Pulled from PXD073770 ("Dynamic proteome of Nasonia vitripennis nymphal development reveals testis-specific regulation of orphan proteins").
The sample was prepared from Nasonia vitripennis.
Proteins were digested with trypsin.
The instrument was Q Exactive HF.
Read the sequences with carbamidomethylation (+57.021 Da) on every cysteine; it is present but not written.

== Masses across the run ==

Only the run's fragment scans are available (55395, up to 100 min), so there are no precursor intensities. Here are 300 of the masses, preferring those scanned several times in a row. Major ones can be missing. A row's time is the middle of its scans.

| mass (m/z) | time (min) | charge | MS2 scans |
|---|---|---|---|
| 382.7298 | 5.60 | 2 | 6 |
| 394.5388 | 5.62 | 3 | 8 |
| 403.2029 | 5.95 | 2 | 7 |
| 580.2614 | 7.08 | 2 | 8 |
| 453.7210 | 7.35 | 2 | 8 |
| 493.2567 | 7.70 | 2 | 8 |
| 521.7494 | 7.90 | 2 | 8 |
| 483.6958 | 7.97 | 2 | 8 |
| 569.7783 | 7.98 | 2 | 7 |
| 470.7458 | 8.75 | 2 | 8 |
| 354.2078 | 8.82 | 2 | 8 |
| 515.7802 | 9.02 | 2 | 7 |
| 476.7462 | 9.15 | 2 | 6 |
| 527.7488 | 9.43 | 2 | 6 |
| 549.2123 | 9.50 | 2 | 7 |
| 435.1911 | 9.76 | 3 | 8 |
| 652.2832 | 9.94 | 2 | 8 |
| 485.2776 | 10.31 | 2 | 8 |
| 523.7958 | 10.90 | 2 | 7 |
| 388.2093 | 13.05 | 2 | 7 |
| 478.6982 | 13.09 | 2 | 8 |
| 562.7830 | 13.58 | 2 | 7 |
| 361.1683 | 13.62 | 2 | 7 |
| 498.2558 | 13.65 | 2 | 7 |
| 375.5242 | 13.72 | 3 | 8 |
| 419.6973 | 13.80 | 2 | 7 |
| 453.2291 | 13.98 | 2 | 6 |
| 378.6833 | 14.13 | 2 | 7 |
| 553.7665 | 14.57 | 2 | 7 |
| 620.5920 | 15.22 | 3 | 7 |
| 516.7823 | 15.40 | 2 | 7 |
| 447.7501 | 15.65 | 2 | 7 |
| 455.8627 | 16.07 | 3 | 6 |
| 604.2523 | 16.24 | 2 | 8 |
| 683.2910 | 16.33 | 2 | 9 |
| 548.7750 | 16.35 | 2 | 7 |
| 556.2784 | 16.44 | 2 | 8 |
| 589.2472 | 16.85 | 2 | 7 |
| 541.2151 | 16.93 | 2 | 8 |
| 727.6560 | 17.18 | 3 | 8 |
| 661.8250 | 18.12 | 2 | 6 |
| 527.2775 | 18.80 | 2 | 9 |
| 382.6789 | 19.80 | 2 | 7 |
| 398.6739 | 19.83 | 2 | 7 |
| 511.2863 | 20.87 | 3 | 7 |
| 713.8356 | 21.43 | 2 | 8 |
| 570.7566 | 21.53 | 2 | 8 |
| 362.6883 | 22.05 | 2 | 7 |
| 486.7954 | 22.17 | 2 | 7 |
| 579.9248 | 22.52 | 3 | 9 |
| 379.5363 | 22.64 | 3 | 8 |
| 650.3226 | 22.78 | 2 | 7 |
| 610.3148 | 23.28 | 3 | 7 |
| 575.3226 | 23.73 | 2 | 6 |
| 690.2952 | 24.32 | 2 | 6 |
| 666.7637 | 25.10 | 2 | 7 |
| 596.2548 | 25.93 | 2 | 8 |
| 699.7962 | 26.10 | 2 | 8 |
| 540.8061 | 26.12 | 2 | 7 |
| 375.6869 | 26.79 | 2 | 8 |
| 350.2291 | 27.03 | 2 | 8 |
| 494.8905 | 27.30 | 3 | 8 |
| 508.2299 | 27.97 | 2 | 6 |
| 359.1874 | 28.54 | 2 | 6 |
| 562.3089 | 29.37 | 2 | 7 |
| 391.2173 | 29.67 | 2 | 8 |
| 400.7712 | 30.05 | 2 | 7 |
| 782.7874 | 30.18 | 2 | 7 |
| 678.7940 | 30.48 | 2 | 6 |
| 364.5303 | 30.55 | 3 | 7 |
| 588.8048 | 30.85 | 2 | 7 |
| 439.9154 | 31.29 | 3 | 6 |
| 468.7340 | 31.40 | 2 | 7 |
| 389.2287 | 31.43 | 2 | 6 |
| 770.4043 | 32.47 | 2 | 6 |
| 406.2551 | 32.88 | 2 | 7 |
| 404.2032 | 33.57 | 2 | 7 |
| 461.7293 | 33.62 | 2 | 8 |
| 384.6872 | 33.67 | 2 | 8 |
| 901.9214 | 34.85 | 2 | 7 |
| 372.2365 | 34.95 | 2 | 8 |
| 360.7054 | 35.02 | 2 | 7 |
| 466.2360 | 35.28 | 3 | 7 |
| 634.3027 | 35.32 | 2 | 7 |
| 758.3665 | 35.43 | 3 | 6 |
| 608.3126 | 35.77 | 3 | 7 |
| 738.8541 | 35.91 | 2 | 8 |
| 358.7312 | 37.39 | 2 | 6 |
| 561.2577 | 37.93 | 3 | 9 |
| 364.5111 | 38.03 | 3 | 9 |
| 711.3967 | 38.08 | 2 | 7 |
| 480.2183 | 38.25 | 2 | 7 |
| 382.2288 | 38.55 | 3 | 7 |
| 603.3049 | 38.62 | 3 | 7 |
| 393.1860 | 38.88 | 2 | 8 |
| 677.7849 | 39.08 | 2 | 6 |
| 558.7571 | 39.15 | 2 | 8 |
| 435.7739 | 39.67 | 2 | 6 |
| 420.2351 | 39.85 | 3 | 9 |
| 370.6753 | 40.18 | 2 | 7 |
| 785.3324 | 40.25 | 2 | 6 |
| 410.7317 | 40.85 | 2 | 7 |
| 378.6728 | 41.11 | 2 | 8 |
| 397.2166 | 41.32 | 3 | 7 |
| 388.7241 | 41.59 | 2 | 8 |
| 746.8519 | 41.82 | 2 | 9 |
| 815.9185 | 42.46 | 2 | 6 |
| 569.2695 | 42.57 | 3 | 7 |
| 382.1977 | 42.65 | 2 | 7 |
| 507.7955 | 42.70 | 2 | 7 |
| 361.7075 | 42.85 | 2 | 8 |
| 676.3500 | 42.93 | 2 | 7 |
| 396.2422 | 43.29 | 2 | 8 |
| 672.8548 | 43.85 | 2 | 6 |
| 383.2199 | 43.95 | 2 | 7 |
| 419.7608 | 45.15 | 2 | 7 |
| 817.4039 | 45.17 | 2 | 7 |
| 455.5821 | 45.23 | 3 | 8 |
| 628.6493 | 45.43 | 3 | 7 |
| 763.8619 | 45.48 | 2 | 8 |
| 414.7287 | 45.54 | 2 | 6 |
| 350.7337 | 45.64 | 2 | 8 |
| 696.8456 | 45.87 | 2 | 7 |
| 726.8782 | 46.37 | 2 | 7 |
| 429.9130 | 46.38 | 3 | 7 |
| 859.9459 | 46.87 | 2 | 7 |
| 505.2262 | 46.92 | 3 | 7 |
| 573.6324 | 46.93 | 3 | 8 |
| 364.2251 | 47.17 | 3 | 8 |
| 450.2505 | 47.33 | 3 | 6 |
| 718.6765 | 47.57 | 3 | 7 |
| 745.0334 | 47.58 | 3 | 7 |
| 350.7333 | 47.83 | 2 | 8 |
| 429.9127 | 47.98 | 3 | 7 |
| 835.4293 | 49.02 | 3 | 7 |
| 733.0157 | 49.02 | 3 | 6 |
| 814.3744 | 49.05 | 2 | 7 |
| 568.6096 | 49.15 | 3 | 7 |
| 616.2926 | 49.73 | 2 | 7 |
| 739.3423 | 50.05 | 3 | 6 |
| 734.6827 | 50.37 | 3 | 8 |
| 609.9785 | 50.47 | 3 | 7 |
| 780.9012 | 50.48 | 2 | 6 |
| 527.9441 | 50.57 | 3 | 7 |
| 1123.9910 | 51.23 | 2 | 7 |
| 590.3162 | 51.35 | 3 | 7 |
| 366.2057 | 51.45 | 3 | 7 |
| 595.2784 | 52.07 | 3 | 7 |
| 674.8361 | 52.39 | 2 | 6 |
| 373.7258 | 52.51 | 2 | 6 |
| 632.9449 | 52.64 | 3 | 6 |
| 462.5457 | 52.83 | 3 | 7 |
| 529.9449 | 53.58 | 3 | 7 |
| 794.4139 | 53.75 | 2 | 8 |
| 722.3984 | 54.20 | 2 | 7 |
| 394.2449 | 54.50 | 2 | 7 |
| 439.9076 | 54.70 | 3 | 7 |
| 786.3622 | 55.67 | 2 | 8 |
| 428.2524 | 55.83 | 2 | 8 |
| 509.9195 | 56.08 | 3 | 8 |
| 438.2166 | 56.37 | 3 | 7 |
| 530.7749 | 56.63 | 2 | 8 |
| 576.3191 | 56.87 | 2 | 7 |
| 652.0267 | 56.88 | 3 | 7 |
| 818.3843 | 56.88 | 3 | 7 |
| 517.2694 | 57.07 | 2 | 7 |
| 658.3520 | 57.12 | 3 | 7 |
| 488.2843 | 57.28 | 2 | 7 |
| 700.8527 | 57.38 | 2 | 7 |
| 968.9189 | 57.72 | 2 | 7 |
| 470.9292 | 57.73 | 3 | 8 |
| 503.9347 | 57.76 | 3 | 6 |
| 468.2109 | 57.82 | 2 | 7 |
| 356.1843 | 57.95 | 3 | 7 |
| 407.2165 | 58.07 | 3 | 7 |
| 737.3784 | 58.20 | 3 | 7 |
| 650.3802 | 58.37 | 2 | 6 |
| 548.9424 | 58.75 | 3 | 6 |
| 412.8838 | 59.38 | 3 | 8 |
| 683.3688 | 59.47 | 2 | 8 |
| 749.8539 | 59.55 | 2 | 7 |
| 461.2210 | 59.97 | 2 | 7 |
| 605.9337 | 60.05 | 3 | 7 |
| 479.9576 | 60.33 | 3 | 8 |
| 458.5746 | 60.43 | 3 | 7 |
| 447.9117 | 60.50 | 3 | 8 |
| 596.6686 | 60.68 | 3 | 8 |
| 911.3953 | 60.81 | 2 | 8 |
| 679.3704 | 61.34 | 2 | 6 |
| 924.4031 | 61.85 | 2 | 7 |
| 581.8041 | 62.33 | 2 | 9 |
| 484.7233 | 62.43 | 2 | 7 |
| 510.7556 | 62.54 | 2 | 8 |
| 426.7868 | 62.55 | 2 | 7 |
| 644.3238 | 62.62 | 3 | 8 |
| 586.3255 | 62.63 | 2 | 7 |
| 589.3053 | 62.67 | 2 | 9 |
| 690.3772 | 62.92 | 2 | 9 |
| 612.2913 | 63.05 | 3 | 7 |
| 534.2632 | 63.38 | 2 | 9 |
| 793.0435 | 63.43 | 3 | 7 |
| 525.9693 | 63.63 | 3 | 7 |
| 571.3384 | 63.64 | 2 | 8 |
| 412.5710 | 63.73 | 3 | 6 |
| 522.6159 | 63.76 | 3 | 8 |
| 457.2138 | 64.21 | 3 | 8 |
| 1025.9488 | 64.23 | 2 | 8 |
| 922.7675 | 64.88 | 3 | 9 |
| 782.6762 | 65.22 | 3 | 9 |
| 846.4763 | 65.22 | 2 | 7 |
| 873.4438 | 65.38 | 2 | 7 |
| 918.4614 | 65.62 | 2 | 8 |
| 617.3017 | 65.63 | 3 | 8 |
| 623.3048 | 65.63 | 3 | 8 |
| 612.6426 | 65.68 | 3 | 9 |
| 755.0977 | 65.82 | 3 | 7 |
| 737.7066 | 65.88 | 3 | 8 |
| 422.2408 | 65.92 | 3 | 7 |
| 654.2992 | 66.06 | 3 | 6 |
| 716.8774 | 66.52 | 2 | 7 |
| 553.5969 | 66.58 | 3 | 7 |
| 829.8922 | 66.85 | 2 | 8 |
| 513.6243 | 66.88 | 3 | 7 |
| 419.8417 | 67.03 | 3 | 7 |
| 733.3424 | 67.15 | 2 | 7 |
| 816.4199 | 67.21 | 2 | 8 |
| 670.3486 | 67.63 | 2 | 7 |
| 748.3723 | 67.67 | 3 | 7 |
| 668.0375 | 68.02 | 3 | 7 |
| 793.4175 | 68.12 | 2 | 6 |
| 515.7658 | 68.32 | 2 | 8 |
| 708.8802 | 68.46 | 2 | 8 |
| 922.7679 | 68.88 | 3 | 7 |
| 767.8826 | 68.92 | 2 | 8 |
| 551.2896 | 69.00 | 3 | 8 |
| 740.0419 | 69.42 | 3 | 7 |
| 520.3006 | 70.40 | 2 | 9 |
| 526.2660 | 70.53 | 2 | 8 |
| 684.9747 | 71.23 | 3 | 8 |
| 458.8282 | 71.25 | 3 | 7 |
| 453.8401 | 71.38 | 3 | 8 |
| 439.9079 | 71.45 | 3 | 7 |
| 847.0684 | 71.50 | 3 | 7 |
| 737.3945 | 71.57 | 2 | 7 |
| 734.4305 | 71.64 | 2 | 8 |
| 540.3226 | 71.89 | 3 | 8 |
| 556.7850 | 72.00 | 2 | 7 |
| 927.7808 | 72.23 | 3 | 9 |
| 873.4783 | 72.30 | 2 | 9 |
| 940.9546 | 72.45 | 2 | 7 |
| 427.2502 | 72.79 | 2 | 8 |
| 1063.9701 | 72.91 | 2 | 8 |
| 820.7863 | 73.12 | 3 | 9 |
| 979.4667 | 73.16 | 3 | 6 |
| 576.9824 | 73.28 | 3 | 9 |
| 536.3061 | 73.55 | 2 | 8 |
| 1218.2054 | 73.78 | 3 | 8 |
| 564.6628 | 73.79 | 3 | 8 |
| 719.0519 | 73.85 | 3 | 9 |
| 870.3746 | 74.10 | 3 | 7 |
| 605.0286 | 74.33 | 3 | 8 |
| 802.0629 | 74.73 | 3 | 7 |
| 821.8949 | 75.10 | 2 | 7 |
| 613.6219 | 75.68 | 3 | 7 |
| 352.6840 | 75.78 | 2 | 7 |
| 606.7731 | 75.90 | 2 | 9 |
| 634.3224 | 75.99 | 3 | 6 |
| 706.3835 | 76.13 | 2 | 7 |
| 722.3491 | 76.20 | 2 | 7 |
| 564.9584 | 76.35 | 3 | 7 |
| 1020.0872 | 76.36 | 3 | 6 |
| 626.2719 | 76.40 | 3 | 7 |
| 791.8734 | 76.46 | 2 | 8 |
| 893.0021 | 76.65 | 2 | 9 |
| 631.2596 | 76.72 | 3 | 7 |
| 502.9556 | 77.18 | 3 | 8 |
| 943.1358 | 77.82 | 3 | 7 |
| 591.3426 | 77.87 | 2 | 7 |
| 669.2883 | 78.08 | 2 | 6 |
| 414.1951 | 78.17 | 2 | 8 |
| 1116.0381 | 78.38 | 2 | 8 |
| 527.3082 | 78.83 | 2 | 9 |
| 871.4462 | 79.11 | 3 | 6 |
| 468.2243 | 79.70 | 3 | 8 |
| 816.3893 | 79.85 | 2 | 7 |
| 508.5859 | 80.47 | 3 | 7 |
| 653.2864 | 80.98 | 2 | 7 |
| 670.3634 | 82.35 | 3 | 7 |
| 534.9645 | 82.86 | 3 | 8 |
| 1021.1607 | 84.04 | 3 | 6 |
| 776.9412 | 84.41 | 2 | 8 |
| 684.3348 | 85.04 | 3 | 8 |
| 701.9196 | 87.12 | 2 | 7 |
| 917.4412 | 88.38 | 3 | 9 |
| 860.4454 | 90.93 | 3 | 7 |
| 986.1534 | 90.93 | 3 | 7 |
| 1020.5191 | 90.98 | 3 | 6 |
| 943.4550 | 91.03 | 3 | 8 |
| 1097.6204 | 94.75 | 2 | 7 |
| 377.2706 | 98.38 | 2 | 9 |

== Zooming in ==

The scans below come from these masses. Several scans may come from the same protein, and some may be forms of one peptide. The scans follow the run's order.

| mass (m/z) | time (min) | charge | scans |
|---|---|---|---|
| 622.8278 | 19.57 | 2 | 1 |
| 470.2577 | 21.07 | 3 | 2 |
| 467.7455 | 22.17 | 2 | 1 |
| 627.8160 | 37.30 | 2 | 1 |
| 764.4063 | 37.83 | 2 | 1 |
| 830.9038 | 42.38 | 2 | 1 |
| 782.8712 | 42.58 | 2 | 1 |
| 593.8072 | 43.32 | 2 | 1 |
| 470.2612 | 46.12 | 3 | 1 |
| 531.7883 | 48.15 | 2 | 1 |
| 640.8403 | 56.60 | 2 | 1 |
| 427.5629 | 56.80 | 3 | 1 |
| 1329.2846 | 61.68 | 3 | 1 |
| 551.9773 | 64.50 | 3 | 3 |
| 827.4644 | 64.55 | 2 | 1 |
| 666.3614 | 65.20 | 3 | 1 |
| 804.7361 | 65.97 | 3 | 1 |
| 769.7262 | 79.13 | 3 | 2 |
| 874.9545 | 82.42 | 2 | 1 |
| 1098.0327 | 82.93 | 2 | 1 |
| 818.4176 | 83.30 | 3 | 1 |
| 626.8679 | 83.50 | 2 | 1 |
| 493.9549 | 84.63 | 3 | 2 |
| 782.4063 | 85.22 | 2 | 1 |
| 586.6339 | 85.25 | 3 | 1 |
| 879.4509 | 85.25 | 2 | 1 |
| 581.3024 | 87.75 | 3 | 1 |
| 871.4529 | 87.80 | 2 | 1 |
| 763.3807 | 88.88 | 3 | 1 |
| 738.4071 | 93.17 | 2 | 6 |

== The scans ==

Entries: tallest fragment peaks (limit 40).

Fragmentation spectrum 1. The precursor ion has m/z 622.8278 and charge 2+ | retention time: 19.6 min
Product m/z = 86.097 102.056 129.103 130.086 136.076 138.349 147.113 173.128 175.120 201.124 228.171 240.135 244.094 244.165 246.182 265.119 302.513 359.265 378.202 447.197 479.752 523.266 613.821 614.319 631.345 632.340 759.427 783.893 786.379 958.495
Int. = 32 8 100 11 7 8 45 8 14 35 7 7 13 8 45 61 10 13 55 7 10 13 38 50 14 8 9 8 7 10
Shortlist:
#1 QDLEKGDVNVK | very strong, 99%
Fragment matches:
mz,ion
147.113,y1
246.182,y2
631.345,y6
759.427,y7
244.094,b2
614.319,b5
129.103,y1-H2O
130.086,y1-NH3
228.171,y2-H2O
613.821,precursor-H2O++
86.097,immonium L/I
102.056,immonium E

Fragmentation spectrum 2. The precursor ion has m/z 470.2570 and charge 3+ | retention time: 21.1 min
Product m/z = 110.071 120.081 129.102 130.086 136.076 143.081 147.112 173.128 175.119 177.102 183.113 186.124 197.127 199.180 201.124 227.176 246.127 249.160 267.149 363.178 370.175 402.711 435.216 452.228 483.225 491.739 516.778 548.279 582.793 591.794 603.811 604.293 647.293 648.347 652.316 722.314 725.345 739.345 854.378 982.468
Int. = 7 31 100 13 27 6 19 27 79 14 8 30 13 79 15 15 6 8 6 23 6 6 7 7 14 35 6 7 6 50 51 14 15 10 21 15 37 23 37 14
Shortlist:
#1 LISLKDSPNHER | very strong, 99%
Fragment matches:
mz,ion
175.119,y1
652.316,y5
739.345,y6
370.175,y6++
854.378,y7
982.468,y8
491.739,y8++
548.279,y9++
591.794,y10++
648.347,y11++
227.176,b2
722.314,y6-NH3
483.225,y8-NH3++
582.793,y10-H2O++
199.180,a2
173.128,int(IS-CO)
183.113,int(IS-H2O)
201.124,int(IS)
110.071,immonium H

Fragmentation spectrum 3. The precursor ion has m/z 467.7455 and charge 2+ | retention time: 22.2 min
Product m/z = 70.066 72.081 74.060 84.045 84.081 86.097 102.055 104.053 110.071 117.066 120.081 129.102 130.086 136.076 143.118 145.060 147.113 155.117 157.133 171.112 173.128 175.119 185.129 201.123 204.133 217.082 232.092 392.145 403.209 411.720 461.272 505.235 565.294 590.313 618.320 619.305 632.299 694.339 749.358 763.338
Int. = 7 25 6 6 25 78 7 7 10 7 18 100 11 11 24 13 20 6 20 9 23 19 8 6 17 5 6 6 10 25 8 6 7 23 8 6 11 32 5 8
Shortlist:
#1 SGSIESNLK | very strong, 99%
Fragment matches:
mz,ion
147.113,y1
461.272,y4
590.313,y5
145.060,b2
232.092,b3
129.102,y1-H2O
130.086,y1-NH3
117.066,a2
84.045,immonium E-H2O
84.081,immonium K-NH3
86.097,immonium L/I
102.055,immonium E

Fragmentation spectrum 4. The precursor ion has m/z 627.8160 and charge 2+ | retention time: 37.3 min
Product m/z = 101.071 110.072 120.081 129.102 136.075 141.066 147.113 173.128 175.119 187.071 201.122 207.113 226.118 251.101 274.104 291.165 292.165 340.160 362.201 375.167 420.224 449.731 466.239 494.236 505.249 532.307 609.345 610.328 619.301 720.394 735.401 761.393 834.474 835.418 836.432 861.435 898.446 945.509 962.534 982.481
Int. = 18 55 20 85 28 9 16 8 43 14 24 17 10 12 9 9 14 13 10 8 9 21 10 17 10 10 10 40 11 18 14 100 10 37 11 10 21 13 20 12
Shortlist:
#1 DLQHPNEFVR | strong, 90%
Fragment matches:
mz,ion
175.119,y1
761.393,y6
898.446,y7
449.731,y7++
494.236,b4
505.249,y8-NH3++
201.122,a2
466.239,a4
619.301,precursor-NH3++
101.071,immonium Q
110.072,immonium H
120.081,immonium F
Likely also present: ADSFDSTGLAGSK [z=2] - y1 147.113, b2 187.071, b3 274.104, y3 291.165, y4 362.201, y6 532.307, y9 835.418, y10 982.481

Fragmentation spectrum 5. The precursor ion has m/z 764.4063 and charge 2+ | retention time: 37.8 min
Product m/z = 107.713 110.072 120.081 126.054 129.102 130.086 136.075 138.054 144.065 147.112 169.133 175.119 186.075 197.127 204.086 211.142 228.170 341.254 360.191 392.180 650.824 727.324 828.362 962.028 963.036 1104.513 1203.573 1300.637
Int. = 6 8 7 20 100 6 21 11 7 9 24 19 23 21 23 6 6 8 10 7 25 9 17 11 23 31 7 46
Shortlist:
#1 KVPVYITSESYGGK | strong, 90%
Fragment matches:
mz,ion
147.112,y1
727.324,y7
828.362,y8
1104.513,y10
1203.573,y11
1300.637,y12
650.824,y12++
228.170,b2
129.102,y1-H2O
130.086,y1-NH3
211.142,b2-NH3
360.191,int(PVY)
136.075,immonium Y

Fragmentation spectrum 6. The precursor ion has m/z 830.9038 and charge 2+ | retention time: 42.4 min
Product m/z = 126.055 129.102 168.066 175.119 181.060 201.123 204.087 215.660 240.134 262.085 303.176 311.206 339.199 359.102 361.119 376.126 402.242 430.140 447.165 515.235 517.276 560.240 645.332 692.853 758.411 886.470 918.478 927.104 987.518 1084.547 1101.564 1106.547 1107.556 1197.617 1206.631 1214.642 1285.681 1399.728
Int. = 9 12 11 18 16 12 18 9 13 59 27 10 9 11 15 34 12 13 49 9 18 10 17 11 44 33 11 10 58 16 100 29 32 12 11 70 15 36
Shortlist:
#1 NM[Oxidation]NALNTQLQDVQR | very strong, 99%
Fragment matches:
mz,ion
175.119,y1
303.176,y2
402.242,y3
517.276,y4
645.332,y5
758.411,y6
886.470,y7
987.518,y8
1101.564,y9
1214.642,y10
1285.681,y11
1399.728,y12
262.085,b2
376.126,b3
447.165,b4
560.240,b5
1084.547,y9-NH3
1197.617,y10-NH3
359.102,b3-NH3
430.140,b4-NH3

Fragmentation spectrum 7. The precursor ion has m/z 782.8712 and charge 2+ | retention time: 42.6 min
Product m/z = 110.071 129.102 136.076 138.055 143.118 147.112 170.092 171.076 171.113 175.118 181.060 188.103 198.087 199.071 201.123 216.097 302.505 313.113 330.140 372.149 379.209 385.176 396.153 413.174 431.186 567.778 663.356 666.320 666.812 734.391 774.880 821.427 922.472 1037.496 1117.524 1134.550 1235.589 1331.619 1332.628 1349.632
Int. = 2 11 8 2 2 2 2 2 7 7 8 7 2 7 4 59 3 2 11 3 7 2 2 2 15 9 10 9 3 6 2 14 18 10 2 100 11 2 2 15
Shortlist:
#1 SQNTPDTSAGNLGFR | very strong, 99%
Fragment matches:
mz,ion
175.118,y1
379.209,y3
663.356,y6
734.391,y7
821.427,y8
922.472,y9
1037.496,y10
1134.550,y11
567.778,y11++
1235.589,y12
1349.632,y13
216.097,b2
330.140,b3
431.186,b4
1117.524,y11-NH3
1331.619,y13-H2O
666.320,y13-H2O++
666.812,y13-NH3++
198.087,b2-H2O
199.071,b2-NH3
313.113,b3-NH3
413.174,b4-H2O
188.103,a2
143.118,int(LG-CO)
171.113,int(LG)
1332.628,y13-H2O 13C

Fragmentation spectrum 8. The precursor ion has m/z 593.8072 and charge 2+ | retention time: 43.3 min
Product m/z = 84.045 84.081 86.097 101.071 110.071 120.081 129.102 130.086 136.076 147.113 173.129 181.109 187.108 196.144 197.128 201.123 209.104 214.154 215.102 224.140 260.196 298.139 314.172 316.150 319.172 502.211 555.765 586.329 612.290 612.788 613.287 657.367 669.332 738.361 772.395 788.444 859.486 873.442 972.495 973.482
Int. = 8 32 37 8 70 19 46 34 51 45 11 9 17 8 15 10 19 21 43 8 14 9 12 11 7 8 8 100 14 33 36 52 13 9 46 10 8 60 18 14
Shortlist:
#1 VDVTDAPGLSGR | very strong, 99%
Fragment matches:
mz,ion
319.172,y3
586.329,y6
657.367,y7
772.395,y8
873.442,y9
215.102,b2
314.172,b3
187.108,a2
298.139,int(DVT-H2O)
316.150,int(DVT)
86.097,immonium L/I

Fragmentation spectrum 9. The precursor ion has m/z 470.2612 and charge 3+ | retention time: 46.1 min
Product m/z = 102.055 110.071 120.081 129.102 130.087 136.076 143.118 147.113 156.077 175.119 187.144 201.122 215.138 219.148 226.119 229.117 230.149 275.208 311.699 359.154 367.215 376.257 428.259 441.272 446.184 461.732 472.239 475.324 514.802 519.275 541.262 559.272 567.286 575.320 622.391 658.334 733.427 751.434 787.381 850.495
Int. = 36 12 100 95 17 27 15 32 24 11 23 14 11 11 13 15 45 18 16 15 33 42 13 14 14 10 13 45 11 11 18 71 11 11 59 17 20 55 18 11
Shortlist:
#1 DKDSLVEFVTKK | very strong, 99%
Fragment matches:
mz,ion
147.113,y1
275.208,y2
376.257,y3
475.324,y4
622.391,y5
311.699,y5++
751.434,y6
850.495,y7
359.154,b3
446.184,b4
559.272,b5
658.334,b6
787.381,b7
129.102,y1-H2O
130.087,y1-NH3
733.427,y6-H2O
367.215,y6-H2O++
226.119,b2-H2O
541.262,b5-H2O
201.122,int(SL)
229.117,int(VE)
230.149,int(TK)
102.055,immonium E
120.081,immonium F

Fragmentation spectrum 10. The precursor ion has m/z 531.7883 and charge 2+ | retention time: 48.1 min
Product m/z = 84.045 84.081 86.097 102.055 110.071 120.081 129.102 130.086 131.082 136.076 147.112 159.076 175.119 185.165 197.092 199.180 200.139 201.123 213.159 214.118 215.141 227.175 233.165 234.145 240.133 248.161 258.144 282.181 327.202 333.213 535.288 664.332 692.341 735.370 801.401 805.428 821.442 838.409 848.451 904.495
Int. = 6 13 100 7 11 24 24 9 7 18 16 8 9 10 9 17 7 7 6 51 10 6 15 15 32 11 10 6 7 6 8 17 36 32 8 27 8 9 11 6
Shortlist:
#1 GTVLSELDTK | strong, 95%
Fragment matches:
mz,ion
147.112,y1
248.161,y2
692.341,y6
805.428,y7
904.495,y8
159.076,b2
258.144,b3
129.102,y1-H2O
130.086,y1-NH3
240.133,b3-H2O
131.082,a2
185.165,int(VL-CO)
201.123,int(TV)
213.159,int(VL)
84.045,immonium E-H2O
84.081,immonium K-NH3
86.097,immonium L/I
102.055,immonium E
Likely also present: VNIAEAMVSK [z=2] - b2 214.118, y2 234.145, b3 327.202, y3 333.213, y5 535.288, y6 664.332, y7 735.370, y8 848.451

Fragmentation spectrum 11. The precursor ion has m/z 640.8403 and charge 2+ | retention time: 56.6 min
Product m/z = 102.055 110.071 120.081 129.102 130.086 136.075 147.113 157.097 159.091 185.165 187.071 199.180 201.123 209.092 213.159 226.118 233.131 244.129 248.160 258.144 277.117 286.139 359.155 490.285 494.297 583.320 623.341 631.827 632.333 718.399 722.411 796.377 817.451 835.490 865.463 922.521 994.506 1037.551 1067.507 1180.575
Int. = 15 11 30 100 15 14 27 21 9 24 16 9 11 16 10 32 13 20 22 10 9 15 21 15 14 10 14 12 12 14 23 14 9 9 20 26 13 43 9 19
Compared with scan 9, the neutral mass is about 128.10 Da lighter. The peaks in common include that scan's b3 and y1. Moved by the same mass: that scan's y3 to 248.160 (y2 here), y5 to 494.297 (y4 here), y6 to 623.341 (y5 here), y7 to 722.411 (y6 here).
Shortlist:
#1 DKDSLVEFVTK | very strong, 99%
Fragment matches:
mz,ion
147.113,y1
248.160,y2
494.297,y4
623.341,y5
722.411,y6
835.490,y7
922.521,y8
1037.551,y9
583.320,y10++
244.129,b2
359.155,b3
129.102,y1-H2O
130.086,y1-NH3
226.118,b2-H2O
631.827,precursor-H2O++
632.333,precursor-NH3++
185.165,int(LV-CO)
201.123,int(SL)
213.159,int(LV)
277.117,int(EF)
102.055,immonium E
120.081,immonium F
Likely also present: VGEEFEVTIEK [z=2] - b2 157.097, b3 286.139, y4 490.285, y6 718.399, y7 865.463, y8 994.506, y10 1180.575

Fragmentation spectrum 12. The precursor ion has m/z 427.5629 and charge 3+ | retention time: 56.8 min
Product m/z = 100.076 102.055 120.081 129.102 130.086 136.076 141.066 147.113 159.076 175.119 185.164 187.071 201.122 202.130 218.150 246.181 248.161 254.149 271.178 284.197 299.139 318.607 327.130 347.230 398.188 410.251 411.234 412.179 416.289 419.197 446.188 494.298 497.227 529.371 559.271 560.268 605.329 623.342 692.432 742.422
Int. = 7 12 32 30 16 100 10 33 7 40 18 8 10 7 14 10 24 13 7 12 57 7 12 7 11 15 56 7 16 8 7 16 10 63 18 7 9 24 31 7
Same neutral mass as scan 11, in a different charge state and at about the same time. Recurring here: scan 11's y1, y2, y4 and y5.
Shortlist:
#1 DKDSLVEFVTK | very strong, 99%
Fragment matches:
mz,ion
147.113,y1
248.161,y2
347.230,y3
494.298,y4
623.342,y5
446.188,b4
559.271,b5
129.102,y1-H2O
130.086,y1-NH3
605.329,y5-H2O
102.055,immonium E
120.081,immonium F

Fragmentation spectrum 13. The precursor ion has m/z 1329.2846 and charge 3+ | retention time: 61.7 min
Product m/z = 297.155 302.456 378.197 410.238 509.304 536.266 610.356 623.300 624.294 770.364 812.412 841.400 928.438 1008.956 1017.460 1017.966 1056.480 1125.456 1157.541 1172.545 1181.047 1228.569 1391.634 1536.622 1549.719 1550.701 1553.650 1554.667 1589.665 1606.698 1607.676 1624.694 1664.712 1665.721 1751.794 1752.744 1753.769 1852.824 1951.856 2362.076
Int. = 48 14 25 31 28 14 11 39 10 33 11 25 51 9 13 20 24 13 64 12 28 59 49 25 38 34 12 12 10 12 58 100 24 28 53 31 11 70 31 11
Shortlist:
#1 QAGDKPPEEEEGSQAAPAQLVTSDGTYATQSAFSSASSGK selected as M+1 | strong, 90%
Fragment matches:
mz,ion
378.197,y4
536.266,y6
623.300,y7
770.364,y8
841.400,y9
928.438,y10
1056.480,y11
1157.541,y12
1228.569,y13
1391.634,y14
1549.719,y16
1664.712,y17
1751.794,y18
1852.824,y19
1951.856,y20
1181.047,y24++
1553.650,b15
1624.694,b16
1017.460,b20++
1172.545,y24-NH3++
1536.622,b15-NH3
1606.698,b16-H2O
1607.676,b16-NH3
1008.956,b20-NH3++
297.155,int(PAQ)
410.238,int(PAQL)
509.304,int(PAQLV)
610.356,int(PAQLVT)
1017.966,b20++ 13C
1554.667,b15 13C
1665.721,y17 13C

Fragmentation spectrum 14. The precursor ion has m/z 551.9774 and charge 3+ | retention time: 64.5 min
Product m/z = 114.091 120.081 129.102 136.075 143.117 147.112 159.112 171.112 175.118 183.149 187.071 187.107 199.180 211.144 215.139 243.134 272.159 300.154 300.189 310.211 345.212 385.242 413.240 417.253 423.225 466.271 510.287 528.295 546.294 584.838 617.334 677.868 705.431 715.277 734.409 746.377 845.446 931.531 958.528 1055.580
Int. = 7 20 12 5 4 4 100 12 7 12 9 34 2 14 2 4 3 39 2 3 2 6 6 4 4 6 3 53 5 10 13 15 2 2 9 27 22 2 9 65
Shortlist:
#1 SVLGELPLVEAENKR | very strong, 99%
Fragment matches:
mz,ion
175.118,y1
417.253,y3
546.294,y4
617.334,y5
746.377,y6
845.446,y7
423.225,y7++
958.528,y8
1055.580,y9
528.295,y9++
584.838,y10++
677.868,y12++
734.409,y13++
187.107,b2
300.189,b3
159.112,a2
143.117,int(LG-CO)
171.112,int(LG)
183.149,int(LP-CO)
187.071,int(GE)
211.144,int(LP)
215.139,int(EL-CO)
243.134,int(EL)
300.154,int(LGE)
310.211,int(PLV)
413.240,int(LGEL)
510.287,int(PLVEA)

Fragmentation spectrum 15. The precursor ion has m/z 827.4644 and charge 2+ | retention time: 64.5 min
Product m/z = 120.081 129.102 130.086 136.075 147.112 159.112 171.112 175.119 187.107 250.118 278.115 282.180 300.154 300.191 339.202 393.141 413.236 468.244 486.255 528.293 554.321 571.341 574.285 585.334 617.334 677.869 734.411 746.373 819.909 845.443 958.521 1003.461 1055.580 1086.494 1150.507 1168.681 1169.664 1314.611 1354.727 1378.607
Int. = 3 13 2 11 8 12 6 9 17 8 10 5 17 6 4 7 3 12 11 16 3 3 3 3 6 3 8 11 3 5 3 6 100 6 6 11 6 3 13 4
Same neutral mass as scan 14, in a different charge state and at about the same time. Shared peaks include scan 14's y5, y6, y7, y8, y9, y9++, y12++ and y13++.
Shortlist:
#1 SVLGELPLVEAENKR | very strong, 99%
Fragment matches:
mz,ion
175.119,y1
617.334,y5
746.373,y6
845.443,y7
958.521,y8
1055.580,y9
528.293,y9++
1354.727,y12
677.869,y12++
734.411,y13++
187.107,b2
300.191,b3
486.255,b5
282.180,b3-H2O
339.202,b4-H2O
468.244,b5-H2O
159.112,a2
171.112,int(LG)
300.154,int(LGE)
413.236,int(LGEL)
Likely also present: NYDIM[Oxidation]SNIDYYTK [z=2] - y1 147.112, b2 278.115, b3 393.141, y4 574.285, y9 1150.507, y11 1378.607

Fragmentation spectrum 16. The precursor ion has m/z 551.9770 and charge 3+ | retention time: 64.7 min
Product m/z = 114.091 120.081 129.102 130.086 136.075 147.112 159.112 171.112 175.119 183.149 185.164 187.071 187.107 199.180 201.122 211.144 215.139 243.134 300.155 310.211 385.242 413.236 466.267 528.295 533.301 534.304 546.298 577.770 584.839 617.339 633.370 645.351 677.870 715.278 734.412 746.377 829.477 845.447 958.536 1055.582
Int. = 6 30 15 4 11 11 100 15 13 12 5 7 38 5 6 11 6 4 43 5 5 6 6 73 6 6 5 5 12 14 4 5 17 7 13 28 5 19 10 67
Same precursor as scan 14 and at about the same time. The peaks in common include that scan's y6, y7, y8, y9, y9++, y10++, y12++ and y13++.
Shortlist:
#1 SVLGELPLVEAENKR | very strong, 99%
Fragment matches:
mz,ion
175.119,y1
546.298,y4
617.339,y5
746.377,y6
845.447,y7
958.536,y8
1055.582,y9
528.295,y9++
584.839,y10++
677.870,y12++
734.412,y13++
187.107,b2
159.112,a2
171.112,int(LG)
183.149,int(LP-CO)
187.071,int(GE)
211.144,int(LP)
215.139,int(EL-CO)
243.134,int(EL)
300.155,int(LGE)
310.211,int(PLV)
413.236,int(LGEL)

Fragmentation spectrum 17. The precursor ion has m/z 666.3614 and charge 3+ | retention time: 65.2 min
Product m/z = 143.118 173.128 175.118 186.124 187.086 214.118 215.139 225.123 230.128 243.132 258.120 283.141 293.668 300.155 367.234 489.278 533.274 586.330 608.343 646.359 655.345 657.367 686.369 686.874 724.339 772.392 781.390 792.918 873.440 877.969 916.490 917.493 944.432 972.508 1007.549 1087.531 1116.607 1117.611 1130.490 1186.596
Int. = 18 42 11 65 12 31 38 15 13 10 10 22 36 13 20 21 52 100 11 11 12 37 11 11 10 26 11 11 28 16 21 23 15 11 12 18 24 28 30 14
Compared with scan 8, the neutral mass is about 810.46 Da heavier. The peaks in common include that scan's y6, y7, y8 and y9.
Shortlist:
#1 ELGINVGKVDVTDAPGLSGR | very strong, 99%
Fragment matches:
mz,ion
175.118,y1
489.278,y5
586.330,y6
293.668,y6++
657.367,y7
772.392,y8
873.440,y9
972.508,y10
1087.531,y11
1186.596,y12
686.369,y14++
792.918,y16++
877.969,y18++
243.132,b2
300.155,b3
225.123,b2-H2O
608.343,b6-H2O
1007.549,b10-H2O
215.139,a2
186.124,int(GK)
686.874,y14++ 13C
Likely also present: NVSLGNVIPASMK [z=2] - b2 214.118, y5 533.274, y6 646.359, y9 916.490, y11 1116.607

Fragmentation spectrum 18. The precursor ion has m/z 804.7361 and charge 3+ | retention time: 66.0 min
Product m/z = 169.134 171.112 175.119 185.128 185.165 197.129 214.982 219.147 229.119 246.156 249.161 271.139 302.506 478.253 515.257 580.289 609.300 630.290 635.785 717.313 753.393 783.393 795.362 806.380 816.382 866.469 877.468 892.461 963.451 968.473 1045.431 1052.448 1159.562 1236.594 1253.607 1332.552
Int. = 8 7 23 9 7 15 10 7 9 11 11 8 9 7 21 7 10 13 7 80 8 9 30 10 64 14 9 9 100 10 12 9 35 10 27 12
Shortlist:
#1 IKGGSYFIGTNDPVFVSDGEGPR | strong, 90%
Fragment matches:
mz,ion
175.119,y1
515.257,y5
630.290,y6
717.313,y7
816.382,y8
963.451,y9
1159.562,y11
580.289,y11++
753.393,b7
866.469,b8
1253.607,b12
1236.594,b12-NH3
169.134,int(PV-CO)
171.112,int(IG)
197.129,int(PV)

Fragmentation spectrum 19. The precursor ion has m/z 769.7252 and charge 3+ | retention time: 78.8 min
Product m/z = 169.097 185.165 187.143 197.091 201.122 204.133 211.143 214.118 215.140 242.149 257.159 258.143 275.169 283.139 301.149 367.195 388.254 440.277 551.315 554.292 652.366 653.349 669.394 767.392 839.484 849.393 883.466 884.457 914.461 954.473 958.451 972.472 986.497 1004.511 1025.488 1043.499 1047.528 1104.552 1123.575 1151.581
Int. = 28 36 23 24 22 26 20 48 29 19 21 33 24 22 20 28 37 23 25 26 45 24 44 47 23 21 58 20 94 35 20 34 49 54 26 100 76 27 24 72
Shortlist:
#1 VNSVTRPYSFIEFDTYLQK | very strong, 99%
Fragment matches:
mz,ion
275.169,y2
388.254,y3
551.315,y4
652.366,y5
767.392,y6
914.461,y7
1043.499,y8
954.473,y15++
1047.528,y17++
1104.552,y18++
214.118,b2
301.149,b3
1004.511,b9
1151.581,b10
257.159,y2-H2O
258.143,y2-NH3
1025.488,y8-H2O
197.091,b2-NH3
283.139,b3-H2O
986.497,b9-H2O
201.122,int(VT)
242.149,int(LQ)

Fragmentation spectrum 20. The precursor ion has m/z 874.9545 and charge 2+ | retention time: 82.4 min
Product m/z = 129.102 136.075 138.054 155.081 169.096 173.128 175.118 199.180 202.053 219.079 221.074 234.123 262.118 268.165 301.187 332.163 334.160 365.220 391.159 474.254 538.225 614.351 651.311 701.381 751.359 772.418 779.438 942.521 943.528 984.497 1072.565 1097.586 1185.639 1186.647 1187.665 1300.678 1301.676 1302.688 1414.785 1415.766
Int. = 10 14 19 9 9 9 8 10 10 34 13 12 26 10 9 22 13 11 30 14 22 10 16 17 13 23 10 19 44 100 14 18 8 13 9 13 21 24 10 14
Shortlist:
#1 NFEFLIPDAPEQISK selected as M+1 | very strong, 99%
Fragment matches:
mz,ion
701.381,y6
772.418,y7
984.497,y9
1097.586,y10
262.118,b2
391.159,b3
538.225,b4
651.311,b5
129.102,y1-H2O
234.123,a2

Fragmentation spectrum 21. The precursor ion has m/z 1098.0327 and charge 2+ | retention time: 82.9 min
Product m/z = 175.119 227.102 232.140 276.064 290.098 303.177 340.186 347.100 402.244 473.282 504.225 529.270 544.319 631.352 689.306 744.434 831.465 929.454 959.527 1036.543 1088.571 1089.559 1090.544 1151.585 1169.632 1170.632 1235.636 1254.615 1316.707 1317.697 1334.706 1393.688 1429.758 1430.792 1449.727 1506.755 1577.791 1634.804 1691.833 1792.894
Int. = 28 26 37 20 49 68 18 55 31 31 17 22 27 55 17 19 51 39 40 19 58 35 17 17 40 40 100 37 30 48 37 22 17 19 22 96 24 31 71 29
Shortlist:
#1 SSDLTGGAGDVFEQSLSAAVAGR | very strong, 99%
Fragment matches:
mz,ion
175.119,y1
232.140,y2
303.177,y3
402.244,y4
473.282,y5
544.319,y6
631.352,y7
744.434,y8
831.465,y9
959.527,y10
1088.571,y11
1235.636,y12
1334.706,y13
1449.727,y14
1506.755,y15
1577.791,y16
1634.804,y17
1691.833,y18
1792.894,y19
290.098,b3
504.225,b5
689.306,b8
1316.707,y13-H2O

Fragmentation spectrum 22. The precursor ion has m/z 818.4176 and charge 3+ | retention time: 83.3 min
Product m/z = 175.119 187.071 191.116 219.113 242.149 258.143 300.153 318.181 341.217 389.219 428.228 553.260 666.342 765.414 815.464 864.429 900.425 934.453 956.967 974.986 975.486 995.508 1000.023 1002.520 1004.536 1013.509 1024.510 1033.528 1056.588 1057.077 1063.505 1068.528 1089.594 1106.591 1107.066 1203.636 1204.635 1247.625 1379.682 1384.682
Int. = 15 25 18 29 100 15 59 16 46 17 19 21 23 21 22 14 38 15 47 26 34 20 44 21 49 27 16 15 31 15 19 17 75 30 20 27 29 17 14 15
Shortlist:
#1 GALWILGEYATSKEDIETVMAR | strong, 90%
Fragment matches:
mz,ion
175.119,y1
1063.505,y9
1379.682,y12
900.425,y16++
956.967,y17++
1013.509,y18++
242.149,b3
428.228,b4
300.153,int(LGE)

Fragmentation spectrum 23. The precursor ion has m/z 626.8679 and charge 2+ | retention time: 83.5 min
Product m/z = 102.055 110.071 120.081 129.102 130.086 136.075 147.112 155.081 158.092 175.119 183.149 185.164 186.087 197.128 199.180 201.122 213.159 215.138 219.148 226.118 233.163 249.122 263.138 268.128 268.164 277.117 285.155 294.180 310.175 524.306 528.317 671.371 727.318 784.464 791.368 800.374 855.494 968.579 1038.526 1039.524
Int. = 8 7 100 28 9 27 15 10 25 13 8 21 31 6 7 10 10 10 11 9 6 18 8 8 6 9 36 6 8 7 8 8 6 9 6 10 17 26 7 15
Shortlist:
#1 NAVLAIFTIYK | very strong, 99%
Fragment matches:
mz,ion
147.112,y1
310.175,y2
524.306,y4
671.371,y5
784.464,y6
855.494,y7
968.579,y8
186.087,b2
285.155,b3
129.102,y1-H2O
130.086,y1-NH3
268.128,b3-NH3
158.092,a2
185.164,int(VL-CO)
197.128,int(TI-H2O)
213.159,int(VL)
215.138,int(TI)
249.122,int(FT)
120.081,immonium F
136.075,immonium Y

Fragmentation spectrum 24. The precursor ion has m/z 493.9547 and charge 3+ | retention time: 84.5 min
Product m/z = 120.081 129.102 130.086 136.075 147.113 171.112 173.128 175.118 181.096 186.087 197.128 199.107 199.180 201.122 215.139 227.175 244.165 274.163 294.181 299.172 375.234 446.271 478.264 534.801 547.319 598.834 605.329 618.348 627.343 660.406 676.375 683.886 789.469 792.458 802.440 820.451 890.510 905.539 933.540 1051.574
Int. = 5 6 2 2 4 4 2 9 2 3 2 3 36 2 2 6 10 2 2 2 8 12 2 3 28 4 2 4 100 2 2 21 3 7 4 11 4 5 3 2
Shortlist: not identified

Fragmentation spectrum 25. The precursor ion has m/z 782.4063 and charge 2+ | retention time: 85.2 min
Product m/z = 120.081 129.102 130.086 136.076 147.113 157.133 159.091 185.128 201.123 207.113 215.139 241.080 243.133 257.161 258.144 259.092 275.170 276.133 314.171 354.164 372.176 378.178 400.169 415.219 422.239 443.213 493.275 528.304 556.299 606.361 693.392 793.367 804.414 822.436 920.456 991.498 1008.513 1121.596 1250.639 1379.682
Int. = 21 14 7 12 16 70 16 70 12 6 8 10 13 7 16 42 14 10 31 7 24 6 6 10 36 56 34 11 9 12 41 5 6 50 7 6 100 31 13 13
Shortlist:
#1 ALEEIWESLAFQK | very strong, 99%
Fragment matches:
mz,ion
147.113,y1
275.170,y2
422.239,y3
493.275,y4
606.361,y5
693.392,y6
822.436,y7
1008.513,y8
1121.596,y9
1250.639,y10
1379.682,y11
185.128,b2
314.171,b3
443.213,b4
556.299,b5
129.102,y1-H2O
130.086,y1-NH3
257.161,y2-H2O
258.144,y2-NH3
157.133,a2
415.219,a4
528.304,a5
201.123,int(SL)
215.139,int(LE-CO)
241.080,int(EE-H2O)
243.133,int(LE)
259.092,int(EE)
276.133,int(FQ)
354.164,int(LEE-H2O)
372.176,int(LEE)
120.081,immonium F
159.091,immonium W

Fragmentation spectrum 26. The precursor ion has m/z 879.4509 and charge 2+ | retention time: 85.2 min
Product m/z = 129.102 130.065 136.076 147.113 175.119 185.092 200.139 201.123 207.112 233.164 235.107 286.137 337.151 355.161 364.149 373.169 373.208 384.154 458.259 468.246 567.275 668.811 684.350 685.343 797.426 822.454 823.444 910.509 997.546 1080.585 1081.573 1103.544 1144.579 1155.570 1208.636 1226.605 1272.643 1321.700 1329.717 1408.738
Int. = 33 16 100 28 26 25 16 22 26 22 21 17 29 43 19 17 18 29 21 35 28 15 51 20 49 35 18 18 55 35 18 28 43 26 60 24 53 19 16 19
Shortlist:
#1 SPTSIQM[Oxidation]SIISQFFR | very strong, 99%
Fragment matches:
mz,ion
175.119,y1
684.350,y5
797.426,y6
910.509,y7
997.546,y8
1144.579,y9
1272.643,y10
185.092,b2
286.137,b3
373.169,b4
1080.585,y9-CH4SO
1208.636,y10-CH4SO
355.161,b4-H2O
468.246,b5-H2O
Likely also present: YGYFADGGLFVTFDGK [z=2] - y1 147.113, b3 384.154, y5 567.275, y11 1155.570, y12 1226.605

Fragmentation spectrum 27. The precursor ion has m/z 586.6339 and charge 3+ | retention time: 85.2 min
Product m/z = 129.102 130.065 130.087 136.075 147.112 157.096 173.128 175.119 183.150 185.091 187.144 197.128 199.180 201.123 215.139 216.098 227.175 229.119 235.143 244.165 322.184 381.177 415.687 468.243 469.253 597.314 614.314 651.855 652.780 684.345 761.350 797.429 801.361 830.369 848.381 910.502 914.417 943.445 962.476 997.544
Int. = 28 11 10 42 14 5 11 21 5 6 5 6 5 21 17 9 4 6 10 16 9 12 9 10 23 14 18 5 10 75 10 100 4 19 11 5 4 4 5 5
The same neutral mass as scan 26, in a different charge state and at about the same time. The peaks in common include that scan's b2, y1, y5, y6 and y8.
Shortlist:
#1 SPTSIQM[Oxidation]SIISQFFR | very strong, 99%
Fragment matches:
mz,ion
175.119,y1
322.184,y2
469.253,y3
597.314,y4
684.345,y5
797.429,y6
997.544,y8
185.091,b2
614.314,b6
761.350,b7
848.381,b8
468.243,b5-H2O
830.369,b8-H2O
943.445,b9-H2O
157.096,a2
173.128,int(SI-CO)
199.180,int(II-CO)
201.123,int(SI)
216.098,int(SQ)
227.175,int(II)

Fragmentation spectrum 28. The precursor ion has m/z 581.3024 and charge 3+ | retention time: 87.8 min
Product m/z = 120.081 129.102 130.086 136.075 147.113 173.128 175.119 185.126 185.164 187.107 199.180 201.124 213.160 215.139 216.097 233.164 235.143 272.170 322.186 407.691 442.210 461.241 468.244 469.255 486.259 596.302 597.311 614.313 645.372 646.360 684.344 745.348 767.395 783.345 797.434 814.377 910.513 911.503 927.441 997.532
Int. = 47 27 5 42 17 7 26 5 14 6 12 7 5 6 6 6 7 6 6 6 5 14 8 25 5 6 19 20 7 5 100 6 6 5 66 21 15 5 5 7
Compared with scan 27, the neutral mass is about 15.99 Da lighter. Shared peaks include that scan's b6, y1, y2, y3, y4, y5 and y6. Moved by the same mass: scan 27's b7 to 745.348.
Shortlist:
#1 SPTSIQMSIISQFFR | very strong, 99%
Fragment matches:
mz,ion
175.119,y1
322.186,y2
469.255,y3
597.311,y4
684.344,y5
797.434,y6
910.513,y7
486.259,b5
614.313,b6
745.348,b7
468.244,b5-H2O
596.302,b6-H2O
814.377,b8-H2O
173.128,int(SI-CO)
201.124,int(SI)
216.097,int(SQ)
120.081,immonium F

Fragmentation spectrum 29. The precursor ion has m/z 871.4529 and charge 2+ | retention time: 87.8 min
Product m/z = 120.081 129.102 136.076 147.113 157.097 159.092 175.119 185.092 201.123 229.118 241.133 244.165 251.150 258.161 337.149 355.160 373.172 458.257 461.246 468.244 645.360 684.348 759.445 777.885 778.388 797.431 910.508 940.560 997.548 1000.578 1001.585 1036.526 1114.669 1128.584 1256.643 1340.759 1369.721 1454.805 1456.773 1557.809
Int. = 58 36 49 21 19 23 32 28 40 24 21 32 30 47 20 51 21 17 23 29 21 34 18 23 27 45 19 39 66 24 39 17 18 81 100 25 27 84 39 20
Same neutral mass as scan 28, at another charge and at about the same time. Shared peaks include that scan's y1, y5, y6 and y7.
Shortlist:
#1 SPTSIQMSIISQFFR | very strong, 99%
Fragment matches:
mz,ion
175.119,y1
684.348,y5
797.431,y6
910.508,y7
997.548,y8
1128.584,y9
1256.643,y10
1369.721,y11
1456.773,y12
1557.809,y13
185.092,b2
373.172,b4
355.160,b4-H2O
468.244,b5-H2O
157.097,a2
201.123,int(SI)
120.081,immonium F

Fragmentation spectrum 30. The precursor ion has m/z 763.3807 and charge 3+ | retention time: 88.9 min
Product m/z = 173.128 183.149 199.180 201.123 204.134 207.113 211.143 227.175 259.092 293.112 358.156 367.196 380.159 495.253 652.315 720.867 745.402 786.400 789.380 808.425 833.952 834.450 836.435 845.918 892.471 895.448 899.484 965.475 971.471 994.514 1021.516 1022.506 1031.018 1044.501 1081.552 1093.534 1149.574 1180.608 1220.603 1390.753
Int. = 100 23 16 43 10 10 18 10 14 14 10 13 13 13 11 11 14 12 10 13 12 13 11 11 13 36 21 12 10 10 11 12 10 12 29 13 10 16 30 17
Shortlist:
#1 TVFSYLEDIAQEFHIQYGK | very strong, 99%
Fragment matches:
mz,ion
204.134,y2
367.196,y3
495.253,y4
745.402,y6
892.471,y7
1021.516,y8
1149.574,y9
1220.603,y10
789.380,y13++
845.918,y14++
1044.501,y17++
201.123,b2
173.128,a2

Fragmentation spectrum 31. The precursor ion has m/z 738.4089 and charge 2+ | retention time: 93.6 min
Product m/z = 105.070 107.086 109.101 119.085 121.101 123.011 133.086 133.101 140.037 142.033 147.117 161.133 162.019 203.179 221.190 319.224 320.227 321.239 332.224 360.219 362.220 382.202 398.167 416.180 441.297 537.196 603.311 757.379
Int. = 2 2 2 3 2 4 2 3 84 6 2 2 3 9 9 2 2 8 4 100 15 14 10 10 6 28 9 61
Shortlist: no confident match

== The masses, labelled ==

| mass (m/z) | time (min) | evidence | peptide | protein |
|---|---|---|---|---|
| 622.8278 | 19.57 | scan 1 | QDLEKGDVNVK | Coatomer subunit beta (A0A7M7GBU4) |
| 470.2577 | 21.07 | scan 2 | LISLKDSPNHER | Coatomer subunit beta (A0A7M7GBU4) |
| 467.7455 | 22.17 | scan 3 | SGSIESNLK | Retinoid-inducible serine carboxypeptidase (A0A7M7Q0L0) |
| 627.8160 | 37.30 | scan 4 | DLQHPNEFVR | Coatomer subunit beta (A0A7M7GBU4) |
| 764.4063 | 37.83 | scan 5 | KVPVYITSESYGGK | Retinoid-inducible serine carboxypeptidase (A0A7M7Q0L0) |
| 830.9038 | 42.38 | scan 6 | NM[Oxidation]NALNTQLQDVQR | Vesicle-trafficking protein SEC22b-B (A0A7M6ULK2) |
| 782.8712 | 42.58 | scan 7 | SQNTPDTSAGNLGFR | Sulfatase-modifying factor enzyme-like domain-containing protein (A0A7M7G2P8) |
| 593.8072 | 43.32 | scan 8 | VDVTDAPGLSGR | Thioredoxin domain-containing protein (A0A7M7G729) |
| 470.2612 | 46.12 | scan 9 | DKDSLVEFVTKK | Thioredoxin domain-containing protein (A0A7M7G729) |
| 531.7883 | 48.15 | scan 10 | GTVLSELDTK | Vesicle-trafficking protein SEC22b-B (A0A7M6ULK2) |
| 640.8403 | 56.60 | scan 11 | DKDSLVEFVTK | Thioredoxin domain-containing protein (A0A7M7G729) |
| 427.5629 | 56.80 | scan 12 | DKDSLVEFVTK | Thioredoxin domain-containing protein (A0A7M7G729) |
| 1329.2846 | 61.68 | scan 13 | QAGDKPPEEEEGSQAAPAQLVTSDGTYATQSAFSSASSGK selected as M+1 | Coatomer subunit beta (A0A7M7GBU4) |
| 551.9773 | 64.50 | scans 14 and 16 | SVLGELPLVEAENKR | Coatomer subunit beta (A0A7M7GBU4) |
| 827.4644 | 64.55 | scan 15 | SVLGELPLVEAENKR | Coatomer subunit beta (A0A7M7GBU4) |
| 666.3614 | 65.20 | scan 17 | ELGINVGKVDVTDAPGLSGR | Thioredoxin domain-containing protein (A0A7M7G729) |
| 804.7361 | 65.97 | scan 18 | IKGGSYFIGTNDPVFVSDGEGPR | Sulfatase-modifying factor enzyme-like domain-containing protein (A0A7M7G2P8) |
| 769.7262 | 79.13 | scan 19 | VNSVTRPYSFIEFDTYLQK | Vesicle-trafficking protein SEC22b-B (A0A7M6ULK2) |
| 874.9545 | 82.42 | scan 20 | NFEFLIPDAPEQISK selected as M+1 | Coatomer subunit beta (A0A7M7GBU4) |
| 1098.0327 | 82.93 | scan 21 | SSDLTGGAGDVFEQSLSAAVAGR | Coatomer subunit beta (A0A7M7GBU4) |
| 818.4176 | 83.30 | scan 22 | GALWILGEYATSKEDIETVMAR | Coatomer subunit beta (A0A7M7GBU4) |
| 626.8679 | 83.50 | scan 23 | NAVLAIFTIYK | Coatomer subunit beta (A0A7M7GBU4) |
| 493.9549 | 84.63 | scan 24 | no label | - |
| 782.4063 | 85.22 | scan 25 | ALEEIWESLAFQK | Thioredoxin domain-containing protein (A0A7M7G729) |
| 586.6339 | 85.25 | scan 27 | SPTSIQM[Oxidation]SIISQFFR | Thioredoxin domain-containing protein (A0A7M7G729) |
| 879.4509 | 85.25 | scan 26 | SPTSIQM[Oxidation]SIISQFFR | Thioredoxin domain-containing protein (A0A7M7G729) |
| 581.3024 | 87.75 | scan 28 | SPTSIQMSIISQFFR | Thioredoxin domain-containing protein (A0A7M7G729) |
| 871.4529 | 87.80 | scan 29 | SPTSIQMSIISQFFR | Thioredoxin domain-containing protein (A0A7M7G729) |
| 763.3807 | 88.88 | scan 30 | TVFSYLEDIAQEFHIQYGK | Vesicle-trafficking protein SEC22b-B (A0A7M6ULK2) |
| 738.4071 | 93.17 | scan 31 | no label | - |

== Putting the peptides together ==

- Scans 1, 2, 4, 13, 14, 15, 16, 20, 21, 22 and 23: 9 peptides of Coatomer subunit beta (100114081, A0A7M7GBU4). These scans cover residues 29-39, 109-118, 155-180, 306-317, 457-478, 481-535 and 679-701 of its 959 residues.
- Scans 3 and 5: 2 peptides of Retinoid-inducible serine carboxypeptidase (A0A7M7Q0L0). These scans cover residues 567-580 and 595-603 of its 854 residues.
- Scans 6, 10, 19 and 30: 4 peptides of Vesicle-trafficking protein SEC22b-B (A0A7M6ULK2). These scans cover residues 83-101, 103-121, 134-147 and 160-169 of its 213 residues.
- Scans 7 and 18: 2 peptides of Sulfatase-modifying factor enzyme-like domain-containing protein (A0A7M7G2P8). These scans cover residues 141-163 and 397-411 of its 416 residues.
- Scans 8, 9, 11, 12, 17, 25, 26, 27, 28 and 29: 6 peptides of Thioredoxin domain-containing protein (100122126, A0A7M7G729). These scans cover residues 58-70, 72-91, 116-127 and 140-154 of its 282 residues.